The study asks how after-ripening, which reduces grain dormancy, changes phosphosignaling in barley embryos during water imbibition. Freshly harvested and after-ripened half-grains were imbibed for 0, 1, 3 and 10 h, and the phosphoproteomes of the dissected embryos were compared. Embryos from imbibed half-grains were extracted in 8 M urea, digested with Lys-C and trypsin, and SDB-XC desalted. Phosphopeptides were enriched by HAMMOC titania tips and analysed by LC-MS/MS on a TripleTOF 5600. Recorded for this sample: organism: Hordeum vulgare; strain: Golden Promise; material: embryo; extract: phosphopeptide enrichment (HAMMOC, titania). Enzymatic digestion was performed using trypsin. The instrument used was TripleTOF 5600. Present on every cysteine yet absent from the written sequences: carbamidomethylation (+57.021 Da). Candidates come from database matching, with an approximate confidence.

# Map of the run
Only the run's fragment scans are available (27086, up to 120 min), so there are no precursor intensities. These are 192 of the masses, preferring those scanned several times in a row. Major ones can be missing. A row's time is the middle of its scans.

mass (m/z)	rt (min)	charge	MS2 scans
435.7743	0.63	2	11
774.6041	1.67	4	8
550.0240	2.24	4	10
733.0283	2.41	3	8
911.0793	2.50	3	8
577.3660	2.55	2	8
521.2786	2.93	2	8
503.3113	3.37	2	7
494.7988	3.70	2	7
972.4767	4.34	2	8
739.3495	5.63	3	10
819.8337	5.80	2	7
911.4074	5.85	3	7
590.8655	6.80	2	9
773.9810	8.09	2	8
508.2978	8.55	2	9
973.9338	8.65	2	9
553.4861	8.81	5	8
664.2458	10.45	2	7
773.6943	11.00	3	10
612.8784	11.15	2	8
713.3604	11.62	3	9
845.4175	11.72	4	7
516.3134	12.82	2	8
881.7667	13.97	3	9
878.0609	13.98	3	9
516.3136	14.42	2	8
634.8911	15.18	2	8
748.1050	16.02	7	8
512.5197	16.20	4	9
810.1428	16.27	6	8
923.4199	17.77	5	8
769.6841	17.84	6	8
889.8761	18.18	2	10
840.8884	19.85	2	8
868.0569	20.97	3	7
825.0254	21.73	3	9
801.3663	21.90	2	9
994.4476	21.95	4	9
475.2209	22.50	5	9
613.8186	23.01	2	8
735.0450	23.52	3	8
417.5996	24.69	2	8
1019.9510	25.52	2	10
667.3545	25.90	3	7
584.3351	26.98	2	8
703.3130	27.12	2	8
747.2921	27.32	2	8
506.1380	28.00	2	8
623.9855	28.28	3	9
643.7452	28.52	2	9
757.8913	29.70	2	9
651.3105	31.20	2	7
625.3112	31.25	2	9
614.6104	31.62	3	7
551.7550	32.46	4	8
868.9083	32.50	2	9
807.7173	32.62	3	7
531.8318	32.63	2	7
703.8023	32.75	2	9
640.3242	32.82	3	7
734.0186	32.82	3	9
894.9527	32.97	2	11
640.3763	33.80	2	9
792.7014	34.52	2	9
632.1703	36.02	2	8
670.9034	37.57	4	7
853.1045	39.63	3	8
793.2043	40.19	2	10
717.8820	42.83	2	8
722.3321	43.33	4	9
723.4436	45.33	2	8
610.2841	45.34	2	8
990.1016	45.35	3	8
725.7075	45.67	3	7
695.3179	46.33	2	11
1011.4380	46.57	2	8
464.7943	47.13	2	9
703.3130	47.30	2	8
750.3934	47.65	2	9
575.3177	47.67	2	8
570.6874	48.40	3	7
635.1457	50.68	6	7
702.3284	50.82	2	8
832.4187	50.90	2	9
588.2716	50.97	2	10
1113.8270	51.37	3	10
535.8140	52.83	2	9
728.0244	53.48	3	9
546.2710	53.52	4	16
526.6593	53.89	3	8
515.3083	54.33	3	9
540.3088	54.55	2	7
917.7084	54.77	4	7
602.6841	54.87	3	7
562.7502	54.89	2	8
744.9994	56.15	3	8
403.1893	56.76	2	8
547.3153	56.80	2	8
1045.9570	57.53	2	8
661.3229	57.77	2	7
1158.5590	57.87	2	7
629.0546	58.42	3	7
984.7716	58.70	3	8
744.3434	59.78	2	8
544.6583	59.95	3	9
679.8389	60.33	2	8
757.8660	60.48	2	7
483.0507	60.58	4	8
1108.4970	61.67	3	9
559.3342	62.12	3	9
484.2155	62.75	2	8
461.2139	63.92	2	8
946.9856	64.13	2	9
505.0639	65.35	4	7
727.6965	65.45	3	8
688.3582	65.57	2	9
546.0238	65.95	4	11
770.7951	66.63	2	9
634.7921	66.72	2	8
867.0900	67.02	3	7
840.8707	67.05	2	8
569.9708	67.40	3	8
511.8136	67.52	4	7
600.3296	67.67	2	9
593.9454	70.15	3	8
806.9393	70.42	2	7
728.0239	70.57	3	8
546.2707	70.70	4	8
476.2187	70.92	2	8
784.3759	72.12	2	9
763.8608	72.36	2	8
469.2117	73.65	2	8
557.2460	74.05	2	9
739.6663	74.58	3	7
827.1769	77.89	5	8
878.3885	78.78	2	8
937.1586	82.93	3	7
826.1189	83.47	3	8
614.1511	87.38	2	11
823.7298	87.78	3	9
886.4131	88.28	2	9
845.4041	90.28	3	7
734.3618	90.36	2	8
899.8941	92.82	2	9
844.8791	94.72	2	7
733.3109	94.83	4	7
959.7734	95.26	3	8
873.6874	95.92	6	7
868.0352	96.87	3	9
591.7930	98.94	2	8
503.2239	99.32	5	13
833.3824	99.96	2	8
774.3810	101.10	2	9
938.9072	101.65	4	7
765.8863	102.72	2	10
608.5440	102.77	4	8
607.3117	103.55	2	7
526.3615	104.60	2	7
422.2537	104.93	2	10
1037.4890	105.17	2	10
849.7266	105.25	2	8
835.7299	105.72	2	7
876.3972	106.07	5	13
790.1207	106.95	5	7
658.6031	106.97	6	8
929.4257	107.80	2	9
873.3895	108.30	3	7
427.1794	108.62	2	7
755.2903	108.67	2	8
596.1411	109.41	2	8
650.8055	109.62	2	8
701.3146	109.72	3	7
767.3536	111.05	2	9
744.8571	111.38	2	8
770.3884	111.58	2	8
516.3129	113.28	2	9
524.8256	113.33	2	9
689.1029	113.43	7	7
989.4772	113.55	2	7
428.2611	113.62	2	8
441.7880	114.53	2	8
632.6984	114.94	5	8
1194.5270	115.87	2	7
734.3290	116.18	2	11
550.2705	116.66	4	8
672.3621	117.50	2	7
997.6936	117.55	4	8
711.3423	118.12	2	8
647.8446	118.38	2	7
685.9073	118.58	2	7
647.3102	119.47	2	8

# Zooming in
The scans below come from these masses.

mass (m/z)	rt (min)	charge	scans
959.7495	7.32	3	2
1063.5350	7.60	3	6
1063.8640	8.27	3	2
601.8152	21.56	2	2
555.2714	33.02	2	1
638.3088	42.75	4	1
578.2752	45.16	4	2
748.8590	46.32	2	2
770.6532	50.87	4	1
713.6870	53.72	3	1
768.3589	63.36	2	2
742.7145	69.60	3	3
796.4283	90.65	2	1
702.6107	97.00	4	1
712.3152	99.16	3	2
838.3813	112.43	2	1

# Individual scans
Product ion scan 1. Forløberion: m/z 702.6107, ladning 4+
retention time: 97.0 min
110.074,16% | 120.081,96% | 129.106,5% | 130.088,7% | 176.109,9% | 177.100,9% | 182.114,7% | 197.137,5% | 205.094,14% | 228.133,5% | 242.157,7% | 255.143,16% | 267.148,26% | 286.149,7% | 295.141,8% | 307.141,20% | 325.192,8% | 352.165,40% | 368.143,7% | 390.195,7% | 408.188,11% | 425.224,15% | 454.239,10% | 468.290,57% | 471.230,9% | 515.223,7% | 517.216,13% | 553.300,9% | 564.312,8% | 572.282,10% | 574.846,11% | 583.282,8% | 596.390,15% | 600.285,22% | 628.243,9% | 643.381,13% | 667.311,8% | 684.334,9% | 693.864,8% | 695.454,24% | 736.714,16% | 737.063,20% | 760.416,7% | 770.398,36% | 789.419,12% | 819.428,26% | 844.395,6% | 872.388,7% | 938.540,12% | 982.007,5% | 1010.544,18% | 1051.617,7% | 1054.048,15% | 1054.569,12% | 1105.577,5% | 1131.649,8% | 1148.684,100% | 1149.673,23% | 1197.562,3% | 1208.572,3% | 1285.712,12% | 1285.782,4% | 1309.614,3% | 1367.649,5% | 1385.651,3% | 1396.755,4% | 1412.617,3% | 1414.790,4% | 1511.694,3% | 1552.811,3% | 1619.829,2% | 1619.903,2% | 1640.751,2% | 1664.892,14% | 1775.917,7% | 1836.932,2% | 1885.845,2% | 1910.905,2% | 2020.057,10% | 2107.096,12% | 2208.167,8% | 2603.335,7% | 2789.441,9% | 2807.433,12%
Identified fragments: y4 468.290 | y5 +K 596.390 | y6 +V 695.454 | y8 +NE 938.540 | y9 +L 1051.617 | y10 +P 1148.684 | y10^2 574.846 | y11^2 +H 643.381 | y12 +E 1414.790 | y13^2 +Y 789.419 | y14 +S 1664.892 | y17^2 +GLQ 982.007 | y18 +G 2020.057 | y18^2 1010.544 | y19 +S 2107.096 | y19^2 1054.048 | y20 +T 2208.167 | y20^3 736.714 | y21^3 +T 770.398 | y22^3 +F 819.428 | y23 +F 2603.335 | b2 +GF 205.094 | b3 +F 352.165 | b5 +FT 600.285 | y2-17 255.143 | y10-17 1131.649 | y12-18 1396.755 | y15-17 1775.917 | a2 177.100 | a5 572.282 | internal LN 228.133 | internal PLNEV 553.300 | H immonium 110.074 | F immonium 120.081
Rank 1: GFFFTTSGGLQSYEHPLNEVKPVPR (confidence 99%)

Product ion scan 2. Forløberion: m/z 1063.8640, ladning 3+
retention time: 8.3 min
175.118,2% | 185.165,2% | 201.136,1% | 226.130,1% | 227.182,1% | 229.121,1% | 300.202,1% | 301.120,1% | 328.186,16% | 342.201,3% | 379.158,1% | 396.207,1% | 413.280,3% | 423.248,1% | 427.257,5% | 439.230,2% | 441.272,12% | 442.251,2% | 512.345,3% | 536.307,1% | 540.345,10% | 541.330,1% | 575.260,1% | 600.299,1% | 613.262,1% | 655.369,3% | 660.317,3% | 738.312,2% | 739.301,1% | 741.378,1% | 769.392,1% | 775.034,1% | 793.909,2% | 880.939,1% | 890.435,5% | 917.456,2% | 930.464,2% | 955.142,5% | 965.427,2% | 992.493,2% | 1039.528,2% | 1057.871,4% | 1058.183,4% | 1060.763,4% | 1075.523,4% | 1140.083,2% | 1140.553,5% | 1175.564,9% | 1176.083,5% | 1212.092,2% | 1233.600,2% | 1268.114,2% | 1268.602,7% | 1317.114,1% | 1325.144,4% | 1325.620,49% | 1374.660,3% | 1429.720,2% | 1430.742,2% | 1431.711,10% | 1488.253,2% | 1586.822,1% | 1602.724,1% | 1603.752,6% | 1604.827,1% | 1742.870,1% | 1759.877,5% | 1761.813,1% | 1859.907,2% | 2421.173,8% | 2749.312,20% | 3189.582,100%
Identified fragments: y1 +R 175.118 | y7 890.435 | y10 +TEI 1233.600 | y13 +PCI 1603.752 | y14 +R 1759.877 | y17^2 +QYV 1075.523 | y19^2 +AE 1175.564 | y20 +A 2421.173 | y21^2 +N 1268.114 | y22^2 +N(+0.98) 1325.620 | y23 +V 2749.312 | y24^2 +L 1431.711 | y25^2 +I 1488.253 | y25^3 992.493 | b3 +VDI 328.186 | b4 +L 441.272 | b5 +V 540.345 | b6 +N(+0.98) 655.369 | b13 1430.742 | b14 +R 1586.822 | b14^2 793.909 | y14-17 1742.870 | y22-17^2 1317.114 | a4 413.280 | a5 512.345 | parent-18^3 1057.871 | parent-17^3 1058.183 | parent 3189.582 | internal DIL 342.201
Rank 1: VDILVN(+0.98)NAAEQYVRPCITEITEQDLER (confidence 75%) or VDILVNN(+0.98)AAEQYVRPCITEITEQDLER (confidence 10%)
These differ only in where the modification sits.

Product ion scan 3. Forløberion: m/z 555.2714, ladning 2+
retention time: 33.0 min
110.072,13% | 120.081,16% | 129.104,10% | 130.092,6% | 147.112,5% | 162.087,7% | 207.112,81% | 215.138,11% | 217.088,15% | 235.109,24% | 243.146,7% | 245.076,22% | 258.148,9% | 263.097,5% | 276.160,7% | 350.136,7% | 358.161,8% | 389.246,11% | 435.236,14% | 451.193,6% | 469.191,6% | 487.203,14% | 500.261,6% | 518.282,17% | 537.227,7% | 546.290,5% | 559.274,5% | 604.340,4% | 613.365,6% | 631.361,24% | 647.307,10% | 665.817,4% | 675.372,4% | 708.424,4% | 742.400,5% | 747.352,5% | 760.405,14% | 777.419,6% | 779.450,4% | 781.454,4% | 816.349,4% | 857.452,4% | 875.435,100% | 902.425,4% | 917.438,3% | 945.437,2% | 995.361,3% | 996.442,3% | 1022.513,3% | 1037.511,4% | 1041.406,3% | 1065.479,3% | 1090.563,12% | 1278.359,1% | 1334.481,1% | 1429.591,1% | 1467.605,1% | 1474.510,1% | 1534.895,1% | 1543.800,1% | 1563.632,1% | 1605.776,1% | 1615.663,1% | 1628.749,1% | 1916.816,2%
Identified fragments: y1 +K 147.112 | y2 +E 276.160 | y3 +L 389.246 | y4 +E 518.282 | y5 +I 631.361 | y6 +E 760.405 | y7 +D 875.435 | y8 +F 1022.513 | b2 +SF 235.109 | b3 +D 350.136 | y1-18 129.104 | y2-18 258.148 | y5-18 613.365 | y6-18 742.400 | b8-18 945.437 | a2 207.112 | internal DE 245.076 | internal DEI 358.161 | internal DEIE 487.203 | F immonium 120.081
Rank 1: SFDEIELEK (confidence 99%)

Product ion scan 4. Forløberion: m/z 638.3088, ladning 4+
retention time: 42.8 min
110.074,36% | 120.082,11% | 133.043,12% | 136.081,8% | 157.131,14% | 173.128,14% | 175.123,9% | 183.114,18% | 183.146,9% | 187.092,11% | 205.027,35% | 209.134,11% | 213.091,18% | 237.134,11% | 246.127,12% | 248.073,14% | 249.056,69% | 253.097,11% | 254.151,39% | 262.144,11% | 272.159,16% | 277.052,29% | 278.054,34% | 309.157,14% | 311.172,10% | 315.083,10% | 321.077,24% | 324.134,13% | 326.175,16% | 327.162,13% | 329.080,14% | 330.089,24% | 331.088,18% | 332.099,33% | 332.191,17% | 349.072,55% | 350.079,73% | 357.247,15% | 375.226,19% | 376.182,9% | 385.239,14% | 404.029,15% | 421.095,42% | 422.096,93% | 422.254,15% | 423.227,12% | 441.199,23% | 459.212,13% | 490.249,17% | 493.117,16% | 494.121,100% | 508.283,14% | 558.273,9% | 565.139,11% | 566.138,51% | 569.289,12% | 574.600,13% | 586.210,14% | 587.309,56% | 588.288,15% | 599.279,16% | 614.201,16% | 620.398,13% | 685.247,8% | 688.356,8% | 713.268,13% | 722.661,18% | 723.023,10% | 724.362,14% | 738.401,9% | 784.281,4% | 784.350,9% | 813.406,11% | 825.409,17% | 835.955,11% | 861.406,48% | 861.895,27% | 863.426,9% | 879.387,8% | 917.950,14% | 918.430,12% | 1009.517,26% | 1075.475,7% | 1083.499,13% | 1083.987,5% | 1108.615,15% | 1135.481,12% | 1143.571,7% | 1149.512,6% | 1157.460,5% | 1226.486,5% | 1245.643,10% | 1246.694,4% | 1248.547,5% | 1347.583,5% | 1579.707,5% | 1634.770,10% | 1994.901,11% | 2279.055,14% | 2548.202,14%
Identified fragments: y2 +DK 262.144 | y3 +L 375.226 | y4 +D 490.249 | y5 +P 587.309 | y6 +H 724.362 | y7 +T 825.409 | y9 +AL 1009.517 | y10 +V 1108.615 | y11 +H 1245.643 | y14 +CND 1634.770 | y15^2 +S 861.406 | y15^3 574.600 | y16^2 +I 917.950 | y17 +C 1994.901 | y19^2 +GN 1083.499 | y19^3 722.661 | y20 +L 2279.055 | b3 +LSA 272.159 | b4 +L 385.239 | y5-18 569.289 | b2-18 183.114 | b3-18 254.151 | a2 173.128 | a4 357.247 | internal PDLD 441.199 | H immonium 110.074 | C(cam) immonium 133.043
Rank 1: LSALGNCISCNDHVALTHPDLDK (confidence 99%)

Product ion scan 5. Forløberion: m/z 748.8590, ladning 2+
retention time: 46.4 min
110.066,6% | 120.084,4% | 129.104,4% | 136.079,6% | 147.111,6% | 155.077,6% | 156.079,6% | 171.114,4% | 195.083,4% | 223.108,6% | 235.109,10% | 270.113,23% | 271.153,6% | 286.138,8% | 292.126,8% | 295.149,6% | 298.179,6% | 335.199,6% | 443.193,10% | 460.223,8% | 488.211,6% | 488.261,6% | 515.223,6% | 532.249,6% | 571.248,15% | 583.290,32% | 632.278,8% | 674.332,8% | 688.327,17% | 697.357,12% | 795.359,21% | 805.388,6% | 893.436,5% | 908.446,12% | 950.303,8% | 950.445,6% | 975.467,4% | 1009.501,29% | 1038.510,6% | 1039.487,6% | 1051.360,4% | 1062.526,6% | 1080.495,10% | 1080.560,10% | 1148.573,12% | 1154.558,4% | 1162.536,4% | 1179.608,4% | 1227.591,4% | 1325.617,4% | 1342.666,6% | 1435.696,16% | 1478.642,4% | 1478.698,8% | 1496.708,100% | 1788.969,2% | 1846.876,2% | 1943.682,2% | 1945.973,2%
Identified fragments: y1 +K 147.111 | y3 +TS 335.199 | y7 795.359 | y8 +I 908.446 | y9 +T 1009.501 | y11 +FA 1227.591 | b3 +GPD 270.113 | b5 +FA 488.211 | b11 1162.536 | y10-18 1062.526 | y10-17^2 532.249 | y12-17 1325.617 | b6-18 571.248
Rank 1: GPDFATICNSVTSK (confidence 90%)

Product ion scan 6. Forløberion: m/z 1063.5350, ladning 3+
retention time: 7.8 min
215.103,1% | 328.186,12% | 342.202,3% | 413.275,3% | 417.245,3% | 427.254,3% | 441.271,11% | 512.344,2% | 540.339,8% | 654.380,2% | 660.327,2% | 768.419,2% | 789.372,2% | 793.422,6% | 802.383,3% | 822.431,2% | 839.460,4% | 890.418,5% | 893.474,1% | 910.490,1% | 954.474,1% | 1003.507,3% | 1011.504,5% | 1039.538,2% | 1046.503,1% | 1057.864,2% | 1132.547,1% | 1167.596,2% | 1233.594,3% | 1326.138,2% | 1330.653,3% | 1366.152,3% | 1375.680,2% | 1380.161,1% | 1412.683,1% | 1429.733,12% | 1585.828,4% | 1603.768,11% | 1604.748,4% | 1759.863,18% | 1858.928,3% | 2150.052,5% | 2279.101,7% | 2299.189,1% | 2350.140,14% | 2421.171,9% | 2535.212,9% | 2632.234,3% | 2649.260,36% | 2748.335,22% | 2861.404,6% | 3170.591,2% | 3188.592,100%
Identified fragments: y3 +LER 417.245 | y5 +QD 660.327 | y6 +E 789.372 | y7 +T 890.418 | y8 +I 1003.507 | y9 +E 1132.547 | y10 +T 1233.594 | y13 +PCI 1603.768 | y13^2 802.383 | y14 +R 1759.863 | y15 +V 1858.928 | y16^2 +Y 1011.504 | y17 +Q 2150.052 | y18 +E 2279.101 | y19 +A 2350.140 | y20 +A 2421.171 | y21 +N 2535.212 | y22 +N 2649.260 | y23 +V 2748.335 | y24 +L 2861.404 | y24^3 954.474 | b2 +VD 215.103 | b3 +I 328.186 | b4 +L 441.271 | b5 +V 540.339 | b6 +N 654.380 | b7 +N 768.419 | b8 +A 839.460 | b9 +A 910.490 | b10 +E 1039.538 | b11 +Q 1167.596 | b12 +Y 1330.653 | b13 +V 1429.733 | b14 +R 1585.828 | b14^2 793.422 | b20 2299.189 | y22-17 2632.234 | y23-17^2 1366.152 | b8-17 822.431 | b9-17 893.474 | a4 413.275 | a5 512.344 | parent-17^3 1057.864 | parent 3188.592 | internal DIL 342.202
Rank 1: VDILVNNAAEQYVRPCITEITEQDLER (confidence 99%)

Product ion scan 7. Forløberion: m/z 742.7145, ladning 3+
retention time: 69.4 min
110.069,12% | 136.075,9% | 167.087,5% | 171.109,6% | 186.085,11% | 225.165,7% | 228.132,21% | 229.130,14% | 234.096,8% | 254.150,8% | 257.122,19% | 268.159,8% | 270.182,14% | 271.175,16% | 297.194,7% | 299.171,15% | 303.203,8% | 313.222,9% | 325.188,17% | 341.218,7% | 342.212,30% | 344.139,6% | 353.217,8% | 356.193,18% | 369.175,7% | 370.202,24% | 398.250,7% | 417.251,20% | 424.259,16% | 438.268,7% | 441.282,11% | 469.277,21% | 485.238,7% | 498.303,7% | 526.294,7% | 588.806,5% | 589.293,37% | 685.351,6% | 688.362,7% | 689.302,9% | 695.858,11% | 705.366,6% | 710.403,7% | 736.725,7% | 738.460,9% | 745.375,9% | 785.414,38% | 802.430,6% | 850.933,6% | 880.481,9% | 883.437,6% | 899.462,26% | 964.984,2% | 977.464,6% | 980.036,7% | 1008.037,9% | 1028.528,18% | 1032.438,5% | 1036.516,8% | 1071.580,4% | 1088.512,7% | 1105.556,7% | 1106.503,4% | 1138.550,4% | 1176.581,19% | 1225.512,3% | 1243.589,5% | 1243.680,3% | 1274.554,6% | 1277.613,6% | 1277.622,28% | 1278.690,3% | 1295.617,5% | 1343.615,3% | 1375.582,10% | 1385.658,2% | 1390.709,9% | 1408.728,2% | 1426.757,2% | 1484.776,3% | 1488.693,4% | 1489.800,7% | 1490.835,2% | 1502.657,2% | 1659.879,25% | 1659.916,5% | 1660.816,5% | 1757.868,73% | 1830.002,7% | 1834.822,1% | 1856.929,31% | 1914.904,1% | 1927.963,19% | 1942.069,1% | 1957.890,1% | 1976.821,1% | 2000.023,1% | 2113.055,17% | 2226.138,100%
Identified fragments: y3 +GVK 303.203 | y4 +N 417.251 | y6 +GD 589.293 | y7 +V 688.362 | y8 +P 785.414 | y9 +N 899.462 | y10 +H 1036.516 | y12 +AS(+79.97) 1274.554 | y13 +T 1375.582 | y14 +I 1488.693 | y16^2 +LV 850.933 | y17 +G 1757.868 | y18 +V 1856.929 | y19 +A 1927.963 | y21^2 +GA 1028.528 | y22 +G 2113.055 | b2 +LG 171.109 | b3 +G 228.132 | b4 +A 299.171 | b5 +A 370.202 | b6 +V 469.277 | b7 +G 526.294 | b9 +LV 738.460 | y11-98 1105.556 | y12-98 1176.581 | y13-98 1277.622 | y14-98 1390.709 | y14-98^2 695.858 | y15-98 1489.800 | y17-98 1659.879 | y19-98 1830.002 | y22-98^2 1008.037 | a4 271.175 | a5 342.212 | a6 441.282 | a7 498.303 | parent-18^3 736.725 | parent 2226.138 | internal GGA 186.085 | internal PVG 254.150 | internal GGAA 257.122 | internal VGL 270.182 | internal AVGL 341.218 | internal PVGD 369.175 | H immonium 110.069
Rank 1: LGGAAVGLVITAS(+79.97)HNPVGDNGVK (confidence 99%)

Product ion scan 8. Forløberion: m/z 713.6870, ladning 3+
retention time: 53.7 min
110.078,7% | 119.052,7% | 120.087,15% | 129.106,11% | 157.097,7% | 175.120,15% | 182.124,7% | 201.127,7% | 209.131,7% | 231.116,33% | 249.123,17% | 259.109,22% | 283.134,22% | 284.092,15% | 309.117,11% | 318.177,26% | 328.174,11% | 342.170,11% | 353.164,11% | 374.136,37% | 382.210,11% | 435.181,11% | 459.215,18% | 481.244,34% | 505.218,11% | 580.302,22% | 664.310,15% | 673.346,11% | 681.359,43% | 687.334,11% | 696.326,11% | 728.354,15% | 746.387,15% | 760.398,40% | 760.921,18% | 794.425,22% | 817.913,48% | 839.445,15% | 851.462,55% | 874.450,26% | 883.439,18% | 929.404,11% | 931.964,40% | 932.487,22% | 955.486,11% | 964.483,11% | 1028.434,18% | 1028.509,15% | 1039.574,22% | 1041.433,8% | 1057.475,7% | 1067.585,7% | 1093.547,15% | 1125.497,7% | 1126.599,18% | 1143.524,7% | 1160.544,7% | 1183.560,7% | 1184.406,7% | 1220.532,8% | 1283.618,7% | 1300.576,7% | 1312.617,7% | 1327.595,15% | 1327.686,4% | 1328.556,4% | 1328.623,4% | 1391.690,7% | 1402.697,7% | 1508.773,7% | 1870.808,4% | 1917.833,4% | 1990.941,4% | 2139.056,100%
Identified fragments: y3 +GNK 318.177 | y4 +Y 481.244 | y5 +V 580.302 | y6 +T 681.359 | y7 +L 794.425 | y8 +G 851.462 | y10 +NQ 1093.547 | y14^2 760.398 | y15^2 +D 817.913 | y16^2 +L 874.450 | y17^2 +D 931.964 | b10 1160.544 | b2-18 259.109 | b3-18 374.136 | b8-18 929.404 | b10-17 1143.524 | b12-18 1327.595 | b12-18^2 664.310 | a2 249.123 | internal GNR 328.174
Rank 1: EFDLDGNRVNQGLTVYGNK (confidence 99%)

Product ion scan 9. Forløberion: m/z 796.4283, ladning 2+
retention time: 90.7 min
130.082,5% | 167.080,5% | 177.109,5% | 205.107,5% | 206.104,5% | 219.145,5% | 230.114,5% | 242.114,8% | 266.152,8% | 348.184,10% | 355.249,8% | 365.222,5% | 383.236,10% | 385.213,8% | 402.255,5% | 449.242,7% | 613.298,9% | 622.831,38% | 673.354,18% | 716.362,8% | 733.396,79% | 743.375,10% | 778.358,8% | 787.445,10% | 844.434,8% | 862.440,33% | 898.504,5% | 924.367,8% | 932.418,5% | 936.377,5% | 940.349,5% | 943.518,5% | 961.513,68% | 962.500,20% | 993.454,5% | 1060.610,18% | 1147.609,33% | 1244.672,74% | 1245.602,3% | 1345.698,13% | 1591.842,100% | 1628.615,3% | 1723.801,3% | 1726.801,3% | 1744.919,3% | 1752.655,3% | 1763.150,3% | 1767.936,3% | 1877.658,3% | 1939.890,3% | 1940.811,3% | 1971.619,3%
Identified fragments: y7 733.396 | y8 +E 862.440 | y9 +V 961.513 | y11 +SV 1147.609 | y12 +P 1244.672 | y12^2 622.831 | y13 +T 1345.698 | y13^2 673.354 | y4-17 385.213 | y7-17 716.362 | y8-18 844.434 | y9-18 943.518 | a2 219.145 | parent 1591.842
Rank 1: VFTPSVVEPSFGIGR (confidence 45%) or VFTPSVVEPSFGLGR (confidence 45%)
Mass alone cannot separate the I and L versions.

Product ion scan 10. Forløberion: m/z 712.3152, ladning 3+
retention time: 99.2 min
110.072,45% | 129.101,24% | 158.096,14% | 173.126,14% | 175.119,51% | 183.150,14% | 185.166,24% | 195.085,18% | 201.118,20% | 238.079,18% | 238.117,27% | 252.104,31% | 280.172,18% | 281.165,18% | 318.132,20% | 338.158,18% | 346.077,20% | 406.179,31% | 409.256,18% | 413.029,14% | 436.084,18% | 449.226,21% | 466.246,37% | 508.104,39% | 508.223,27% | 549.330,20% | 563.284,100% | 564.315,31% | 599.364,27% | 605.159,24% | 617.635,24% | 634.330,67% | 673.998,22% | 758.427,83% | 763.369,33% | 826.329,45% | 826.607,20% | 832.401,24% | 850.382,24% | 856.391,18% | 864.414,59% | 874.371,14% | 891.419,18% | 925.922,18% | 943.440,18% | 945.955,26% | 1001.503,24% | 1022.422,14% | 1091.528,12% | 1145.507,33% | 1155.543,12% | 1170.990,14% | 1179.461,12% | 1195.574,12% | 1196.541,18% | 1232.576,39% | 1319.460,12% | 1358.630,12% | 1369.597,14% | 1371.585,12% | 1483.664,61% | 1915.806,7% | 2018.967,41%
Identified fragments: y1 +R 175.119 | y4 +GFS 466.246 | y5 +P 563.284 | y6 +A 634.330 | y7 +E 763.369 | y8 +T 864.414 | y12 1232.576 | y15 +GGH 1483.664 | y18^2 +ANL 891.419 | y19-98^2 925.922 | H immonium 110.072
Rank 1: VSS(+79.97)ANLGGHSSGHTEAPGFSR (confidence 75%) or VS(+79.97)SANLGGHSSGHTEAPGFSR (confidence 25%)
These differ only in where the modification sits.

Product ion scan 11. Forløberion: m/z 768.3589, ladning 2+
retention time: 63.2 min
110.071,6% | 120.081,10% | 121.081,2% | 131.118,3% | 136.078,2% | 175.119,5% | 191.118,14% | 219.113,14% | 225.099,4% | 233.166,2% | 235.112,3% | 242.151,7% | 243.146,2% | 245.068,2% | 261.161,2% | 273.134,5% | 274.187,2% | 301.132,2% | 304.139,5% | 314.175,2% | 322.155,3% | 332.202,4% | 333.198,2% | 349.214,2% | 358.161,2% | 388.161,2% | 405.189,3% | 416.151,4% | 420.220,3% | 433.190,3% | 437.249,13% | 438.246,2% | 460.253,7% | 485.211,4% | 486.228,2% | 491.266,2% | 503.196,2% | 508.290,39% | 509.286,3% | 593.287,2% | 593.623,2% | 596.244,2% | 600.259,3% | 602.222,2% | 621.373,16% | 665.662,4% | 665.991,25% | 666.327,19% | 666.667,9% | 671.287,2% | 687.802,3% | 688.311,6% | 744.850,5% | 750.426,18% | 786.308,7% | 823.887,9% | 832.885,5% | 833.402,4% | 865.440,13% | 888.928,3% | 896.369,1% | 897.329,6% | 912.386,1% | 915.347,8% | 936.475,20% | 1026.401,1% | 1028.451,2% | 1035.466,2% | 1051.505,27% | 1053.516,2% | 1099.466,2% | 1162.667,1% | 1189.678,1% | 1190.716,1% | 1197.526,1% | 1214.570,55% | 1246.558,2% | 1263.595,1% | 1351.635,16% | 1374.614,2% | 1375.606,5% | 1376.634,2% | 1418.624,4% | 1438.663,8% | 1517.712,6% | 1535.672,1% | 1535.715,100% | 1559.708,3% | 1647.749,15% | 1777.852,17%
Identified fragments: y1 +R 175.119 | y2 +V 274.187 | y3 +Y 437.249 | y4 +A 508.290 | y5 +I 621.373 | y6 +E 750.426 | y7 +D 865.440 | y8 +A 936.475 | y9 +D 1051.505 | y10 +Y 1214.570 | y11 +H 1351.635 | y12 +S 1438.663 | b3 +PSH 322.155 | b4 +Y 485.211 | b6 +DA 671.287 | b7 +D 786.308 | b8 +E 915.347 | b9 +I 1028.451 | b10 +A 1099.466 | y3-17 420.220 | y4-17 491.266 | y10-17 1197.526 | b3-18 304.139 | b8-18 897.329 | parent 1535.715 | internal SH 225.099 | internal HY-28 273.134 | internal HY 301.132 | internal DEI 358.161 | internal SHY 388.161 | H immonium 110.071 | Y immonium 136.078
Rank 1: PSHYDADEIAYVR (confidence 99%)

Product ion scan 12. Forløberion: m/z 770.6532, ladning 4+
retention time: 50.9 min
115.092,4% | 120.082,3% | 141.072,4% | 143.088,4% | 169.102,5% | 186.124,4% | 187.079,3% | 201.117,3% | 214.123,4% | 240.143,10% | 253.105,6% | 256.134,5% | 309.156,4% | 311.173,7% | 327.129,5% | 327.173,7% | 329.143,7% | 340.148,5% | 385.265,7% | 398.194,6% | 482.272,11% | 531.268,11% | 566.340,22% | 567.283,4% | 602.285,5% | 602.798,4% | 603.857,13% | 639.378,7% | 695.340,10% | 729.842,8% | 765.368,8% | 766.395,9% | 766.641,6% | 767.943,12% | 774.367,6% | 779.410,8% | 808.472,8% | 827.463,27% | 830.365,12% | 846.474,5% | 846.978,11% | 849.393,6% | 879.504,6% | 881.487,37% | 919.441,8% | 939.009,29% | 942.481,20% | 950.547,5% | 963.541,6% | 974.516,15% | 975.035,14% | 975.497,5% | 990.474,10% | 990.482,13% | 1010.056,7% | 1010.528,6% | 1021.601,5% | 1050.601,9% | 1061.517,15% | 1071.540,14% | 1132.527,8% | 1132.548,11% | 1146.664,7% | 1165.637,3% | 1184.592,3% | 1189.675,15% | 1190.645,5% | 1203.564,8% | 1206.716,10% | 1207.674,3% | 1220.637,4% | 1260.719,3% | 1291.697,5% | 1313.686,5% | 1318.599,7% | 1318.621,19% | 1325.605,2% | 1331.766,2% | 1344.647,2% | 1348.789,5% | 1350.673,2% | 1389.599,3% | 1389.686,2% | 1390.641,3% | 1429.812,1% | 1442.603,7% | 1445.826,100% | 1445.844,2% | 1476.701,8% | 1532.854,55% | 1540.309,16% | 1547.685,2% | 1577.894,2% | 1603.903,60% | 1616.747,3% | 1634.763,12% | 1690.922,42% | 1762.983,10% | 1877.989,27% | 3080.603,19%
Identified fragments: y13 1206.716 | y13^2 603.857 | y14^2 +A 639.378 | y15 +A 1348.789 | y16 +P 1445.826 | y17 +S 1532.854 | y18 +A 1603.903 | y19 +S 1690.922 | y20^2 +A 881.487 | y21^2 +D 939.009 | y22^2 +A 974.516 | y23^2 +A 1010.056 | b9 919.441 | b10 +A 990.474 | b11 +A 1061.517 | b11^2 531.268 | b12 +A 1132.548 | b14 +AD 1318.621 | b15^2 +A 695.340 | b16 +S 1476.701 | b17^2 +A 774.367 | b18 +S 1634.763 | y8-17 808.472 | y9-17 879.504 | y10-17 950.547 | y11-17 1021.601 | y13-17 1189.675 | y14-17 1260.719 | y15-17 1331.766 | y31-18^2 1389.686 | b6-98 566.340 | b11-98 963.541 | b11-98^2 482.272 | b14-98 1220.637 | b15-98 1291.697 | b16-18^2 729.842 | b17-18^2 765.368 | b18-18 1616.747 | parent-17^4 766.395 | internal AAPA 311.173 | parent-17^4 M+1 766.641
Rank 1: LGLRGS(+79.97)PSAAAAADASASPAAPAAAAGGLGRPLR (confidence 85%)

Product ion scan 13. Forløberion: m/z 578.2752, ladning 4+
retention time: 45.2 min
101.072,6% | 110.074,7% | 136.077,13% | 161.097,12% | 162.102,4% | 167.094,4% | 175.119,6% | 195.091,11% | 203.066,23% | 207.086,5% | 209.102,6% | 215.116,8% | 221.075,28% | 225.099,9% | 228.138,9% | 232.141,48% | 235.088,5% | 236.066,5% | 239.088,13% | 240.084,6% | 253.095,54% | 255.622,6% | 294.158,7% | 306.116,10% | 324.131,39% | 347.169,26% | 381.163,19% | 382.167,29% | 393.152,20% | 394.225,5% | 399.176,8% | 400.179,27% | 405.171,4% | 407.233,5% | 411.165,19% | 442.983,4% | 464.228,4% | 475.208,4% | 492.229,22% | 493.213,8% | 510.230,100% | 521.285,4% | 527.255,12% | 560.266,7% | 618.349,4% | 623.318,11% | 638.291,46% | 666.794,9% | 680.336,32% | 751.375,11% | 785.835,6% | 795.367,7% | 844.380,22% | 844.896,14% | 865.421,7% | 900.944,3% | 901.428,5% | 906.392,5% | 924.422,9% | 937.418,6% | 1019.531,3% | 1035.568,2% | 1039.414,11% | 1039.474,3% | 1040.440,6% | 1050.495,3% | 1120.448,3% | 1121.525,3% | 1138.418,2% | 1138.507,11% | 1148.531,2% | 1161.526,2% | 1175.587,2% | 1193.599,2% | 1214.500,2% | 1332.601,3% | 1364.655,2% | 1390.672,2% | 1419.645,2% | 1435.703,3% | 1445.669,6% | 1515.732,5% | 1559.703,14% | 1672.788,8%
Identified fragments: y1 +R 175.119 | y2 +G 232.141 | y3 +D 347.169 | y5 +LY 623.318 | y6 +G 680.336 | y7 +N(+0.98) 795.367 | y8 +E 924.422 | y10 +VD 1138.507 | y12 +GH 1332.601 | y12^2 666.794 | y13 +I 1445.669 | y14 +N 1559.703 | y15 +I 1672.788 | b2 +DH 253.095 | b3 +A 324.131 | b4 +S 411.165 | b5 +V 510.230 | b5^2 255.622 | b6 +Q 638.291 | b7 +I 751.375 | b8 +N 865.421 | b14 1515.732 | b16^2 +N(+0.98)G 844.380 | b17^2 +L 900.944 | y2-17 215.116 | y4-17 493.213 | y8-18 906.392 | b3-18 306.116 | b4-18 393.152 | b5-18 492.229 | a2 225.099 | internal HA 209.102 | internal GHV 294.158 | Q immonium 101.072 | H immonium 110.074 | Y immonium 136.077
Rank 1: DHASVQINIGHVDEN(+0.98)GLYDGR (confidence 99%)

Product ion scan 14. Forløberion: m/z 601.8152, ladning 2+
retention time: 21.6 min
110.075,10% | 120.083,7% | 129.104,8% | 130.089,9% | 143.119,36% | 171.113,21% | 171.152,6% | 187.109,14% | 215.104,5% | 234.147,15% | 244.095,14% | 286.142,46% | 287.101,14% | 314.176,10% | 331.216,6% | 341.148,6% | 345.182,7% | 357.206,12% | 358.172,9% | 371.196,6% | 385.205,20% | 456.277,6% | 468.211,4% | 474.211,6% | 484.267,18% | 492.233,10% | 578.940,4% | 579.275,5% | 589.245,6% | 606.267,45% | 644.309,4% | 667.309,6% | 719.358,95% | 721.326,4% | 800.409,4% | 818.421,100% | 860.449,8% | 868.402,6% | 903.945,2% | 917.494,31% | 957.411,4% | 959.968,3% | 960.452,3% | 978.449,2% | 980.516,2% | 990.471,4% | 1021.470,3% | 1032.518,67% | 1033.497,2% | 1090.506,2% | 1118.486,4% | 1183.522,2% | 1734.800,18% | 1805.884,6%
Identified fragments: y2 +SK 234.147 | y4 +EE 492.233 | y5 +N 606.267 | y6 +L 719.358 | y7 +V 818.421 | y8 +V 917.494 | y9 +D 1032.518 | b2 +GI 171.113 | b3 +D 286.142 | b4 +V 385.205 | y3-18 345.182 | y4-18 474.211 | y5-17 589.245 | y7-18 800.409 | a2 143.119 | internal DV-28 187.109 | internal DV 215.104 | internal NE 244.095
Rank 1: GIDVVLNEESK (confidence 99%)

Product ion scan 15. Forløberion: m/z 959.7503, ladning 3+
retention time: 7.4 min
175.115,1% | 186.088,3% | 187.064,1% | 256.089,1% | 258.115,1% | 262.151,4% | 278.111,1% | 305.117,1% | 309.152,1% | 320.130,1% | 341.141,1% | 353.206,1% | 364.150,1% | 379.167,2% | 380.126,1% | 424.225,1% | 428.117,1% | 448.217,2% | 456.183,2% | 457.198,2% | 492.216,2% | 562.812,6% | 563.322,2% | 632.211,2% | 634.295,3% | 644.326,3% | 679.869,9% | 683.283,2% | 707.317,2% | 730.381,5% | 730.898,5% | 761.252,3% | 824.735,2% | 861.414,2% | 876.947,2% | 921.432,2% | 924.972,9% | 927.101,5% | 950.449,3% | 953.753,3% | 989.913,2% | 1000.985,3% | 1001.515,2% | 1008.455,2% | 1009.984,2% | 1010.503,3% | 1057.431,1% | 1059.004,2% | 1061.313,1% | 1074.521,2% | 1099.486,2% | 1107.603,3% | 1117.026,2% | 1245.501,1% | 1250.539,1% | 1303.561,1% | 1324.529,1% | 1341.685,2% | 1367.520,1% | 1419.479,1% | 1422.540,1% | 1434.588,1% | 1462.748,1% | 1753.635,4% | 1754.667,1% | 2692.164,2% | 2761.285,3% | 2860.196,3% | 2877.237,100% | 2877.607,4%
Identified fragments: y2 +SR 262.151 | y4 +GE 448.217 | y6 +PV 644.326 | y10^2 562.812 | y12^2 +PH 679.869 | y13^2 +T 730.381 | y16^2 +PYE 924.972 | y17^2 +S(+79.97) 1008.455 | y18^2 +T 1059.004 | y23 2692.164 | b2 +NA 186.088 | b6 632.211 | b7 +E 761.252 | b15 1753.635 | y10-17 1107.603 | y12-17 1341.685 | y19-98^2 1074.521 | b3-17 256.089 | parent-98^3 927.101 | parent-18^3 953.753 | parent 2877.237
Rank 1: NASDDEETS(+79.97)PYETPHPNIRPVGESR (confidence 85%)

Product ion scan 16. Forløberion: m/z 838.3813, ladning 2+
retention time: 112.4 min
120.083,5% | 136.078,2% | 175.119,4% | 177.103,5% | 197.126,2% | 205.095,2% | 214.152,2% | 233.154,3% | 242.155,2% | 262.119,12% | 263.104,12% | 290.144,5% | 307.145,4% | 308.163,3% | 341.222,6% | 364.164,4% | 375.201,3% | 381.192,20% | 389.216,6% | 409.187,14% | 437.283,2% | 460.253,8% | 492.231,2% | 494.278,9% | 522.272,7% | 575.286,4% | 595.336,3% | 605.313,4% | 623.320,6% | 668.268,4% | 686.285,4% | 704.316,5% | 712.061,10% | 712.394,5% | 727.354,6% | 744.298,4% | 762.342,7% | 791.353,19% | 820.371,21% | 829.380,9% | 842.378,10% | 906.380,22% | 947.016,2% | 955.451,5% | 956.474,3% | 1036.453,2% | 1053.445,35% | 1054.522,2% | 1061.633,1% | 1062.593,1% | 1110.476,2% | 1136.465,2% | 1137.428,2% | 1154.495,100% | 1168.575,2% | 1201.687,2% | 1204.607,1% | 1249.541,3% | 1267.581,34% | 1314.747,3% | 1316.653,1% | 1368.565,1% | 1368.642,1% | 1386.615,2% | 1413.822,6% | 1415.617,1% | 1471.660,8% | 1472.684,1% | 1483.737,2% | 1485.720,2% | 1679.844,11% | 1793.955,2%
Identified fragments: y1 +R 175.119 | y2 +D 290.144 | y3 +V 389.216 | y4 +A 460.253 | y5 +D 575.286 | y6 +E 704.316 | y7 +S 791.353 | y8 +D 906.380 | y9 +F 1053.445 | y10 +T 1154.495 | y11 +I 1267.581 | y13 +GF 1471.660 | b2 +GF 205.095 | b3 +G 262.119 | b4 +F 409.187 | b5 +I 522.272 | b6 +T 623.320 | b13 1386.615 | b6-18 605.313 | a2 177.103 | a4 381.192 | a5 494.278 | parent-18^2 829.380 | internal FD 263.104 | F immonium 120.083
Rank 1: GFGFITFDSEDAVDR (confidence 99%)

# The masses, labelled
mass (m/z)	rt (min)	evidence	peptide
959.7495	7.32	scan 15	NASDDEETS(+79.97)PYETPHPNIRPVGESR
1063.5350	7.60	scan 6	VDILVNNAAEQYVRPCITEITEQDLER
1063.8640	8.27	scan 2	VDILVN(+0.98)NAAEQYVRPCITEITEQDLER (site uncertain)
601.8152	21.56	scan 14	GIDVVLNEESK
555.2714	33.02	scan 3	SFDEIELEK
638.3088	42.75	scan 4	LSALGNCISCNDHVALTHPDLDK
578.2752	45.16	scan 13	DHASVQINIGHVDEN(+0.98)GLYDGR
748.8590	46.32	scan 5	GPDFATICNSVTSK
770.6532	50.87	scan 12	LGLRGS(+79.97)PSAAAAADASASPAAPAAAAGGLGRPLR
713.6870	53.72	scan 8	EFDLDGNRVNQGLTVYGNK
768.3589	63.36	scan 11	PSHYDADEIAYVR
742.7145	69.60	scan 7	LGGAAVGLVITAS(+79.97)HNPVGDNGVK
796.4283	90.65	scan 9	VFTPSVVEPSFGIGR (I or L uncertain)
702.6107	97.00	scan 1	GFFFTTSGGLQSYEHPLNEVKPVPR
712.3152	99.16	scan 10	VSS(+79.97)ANLGGHSSGHTEAPGFSR (site uncertain)
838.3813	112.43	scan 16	GFGFITFDSEDAVDR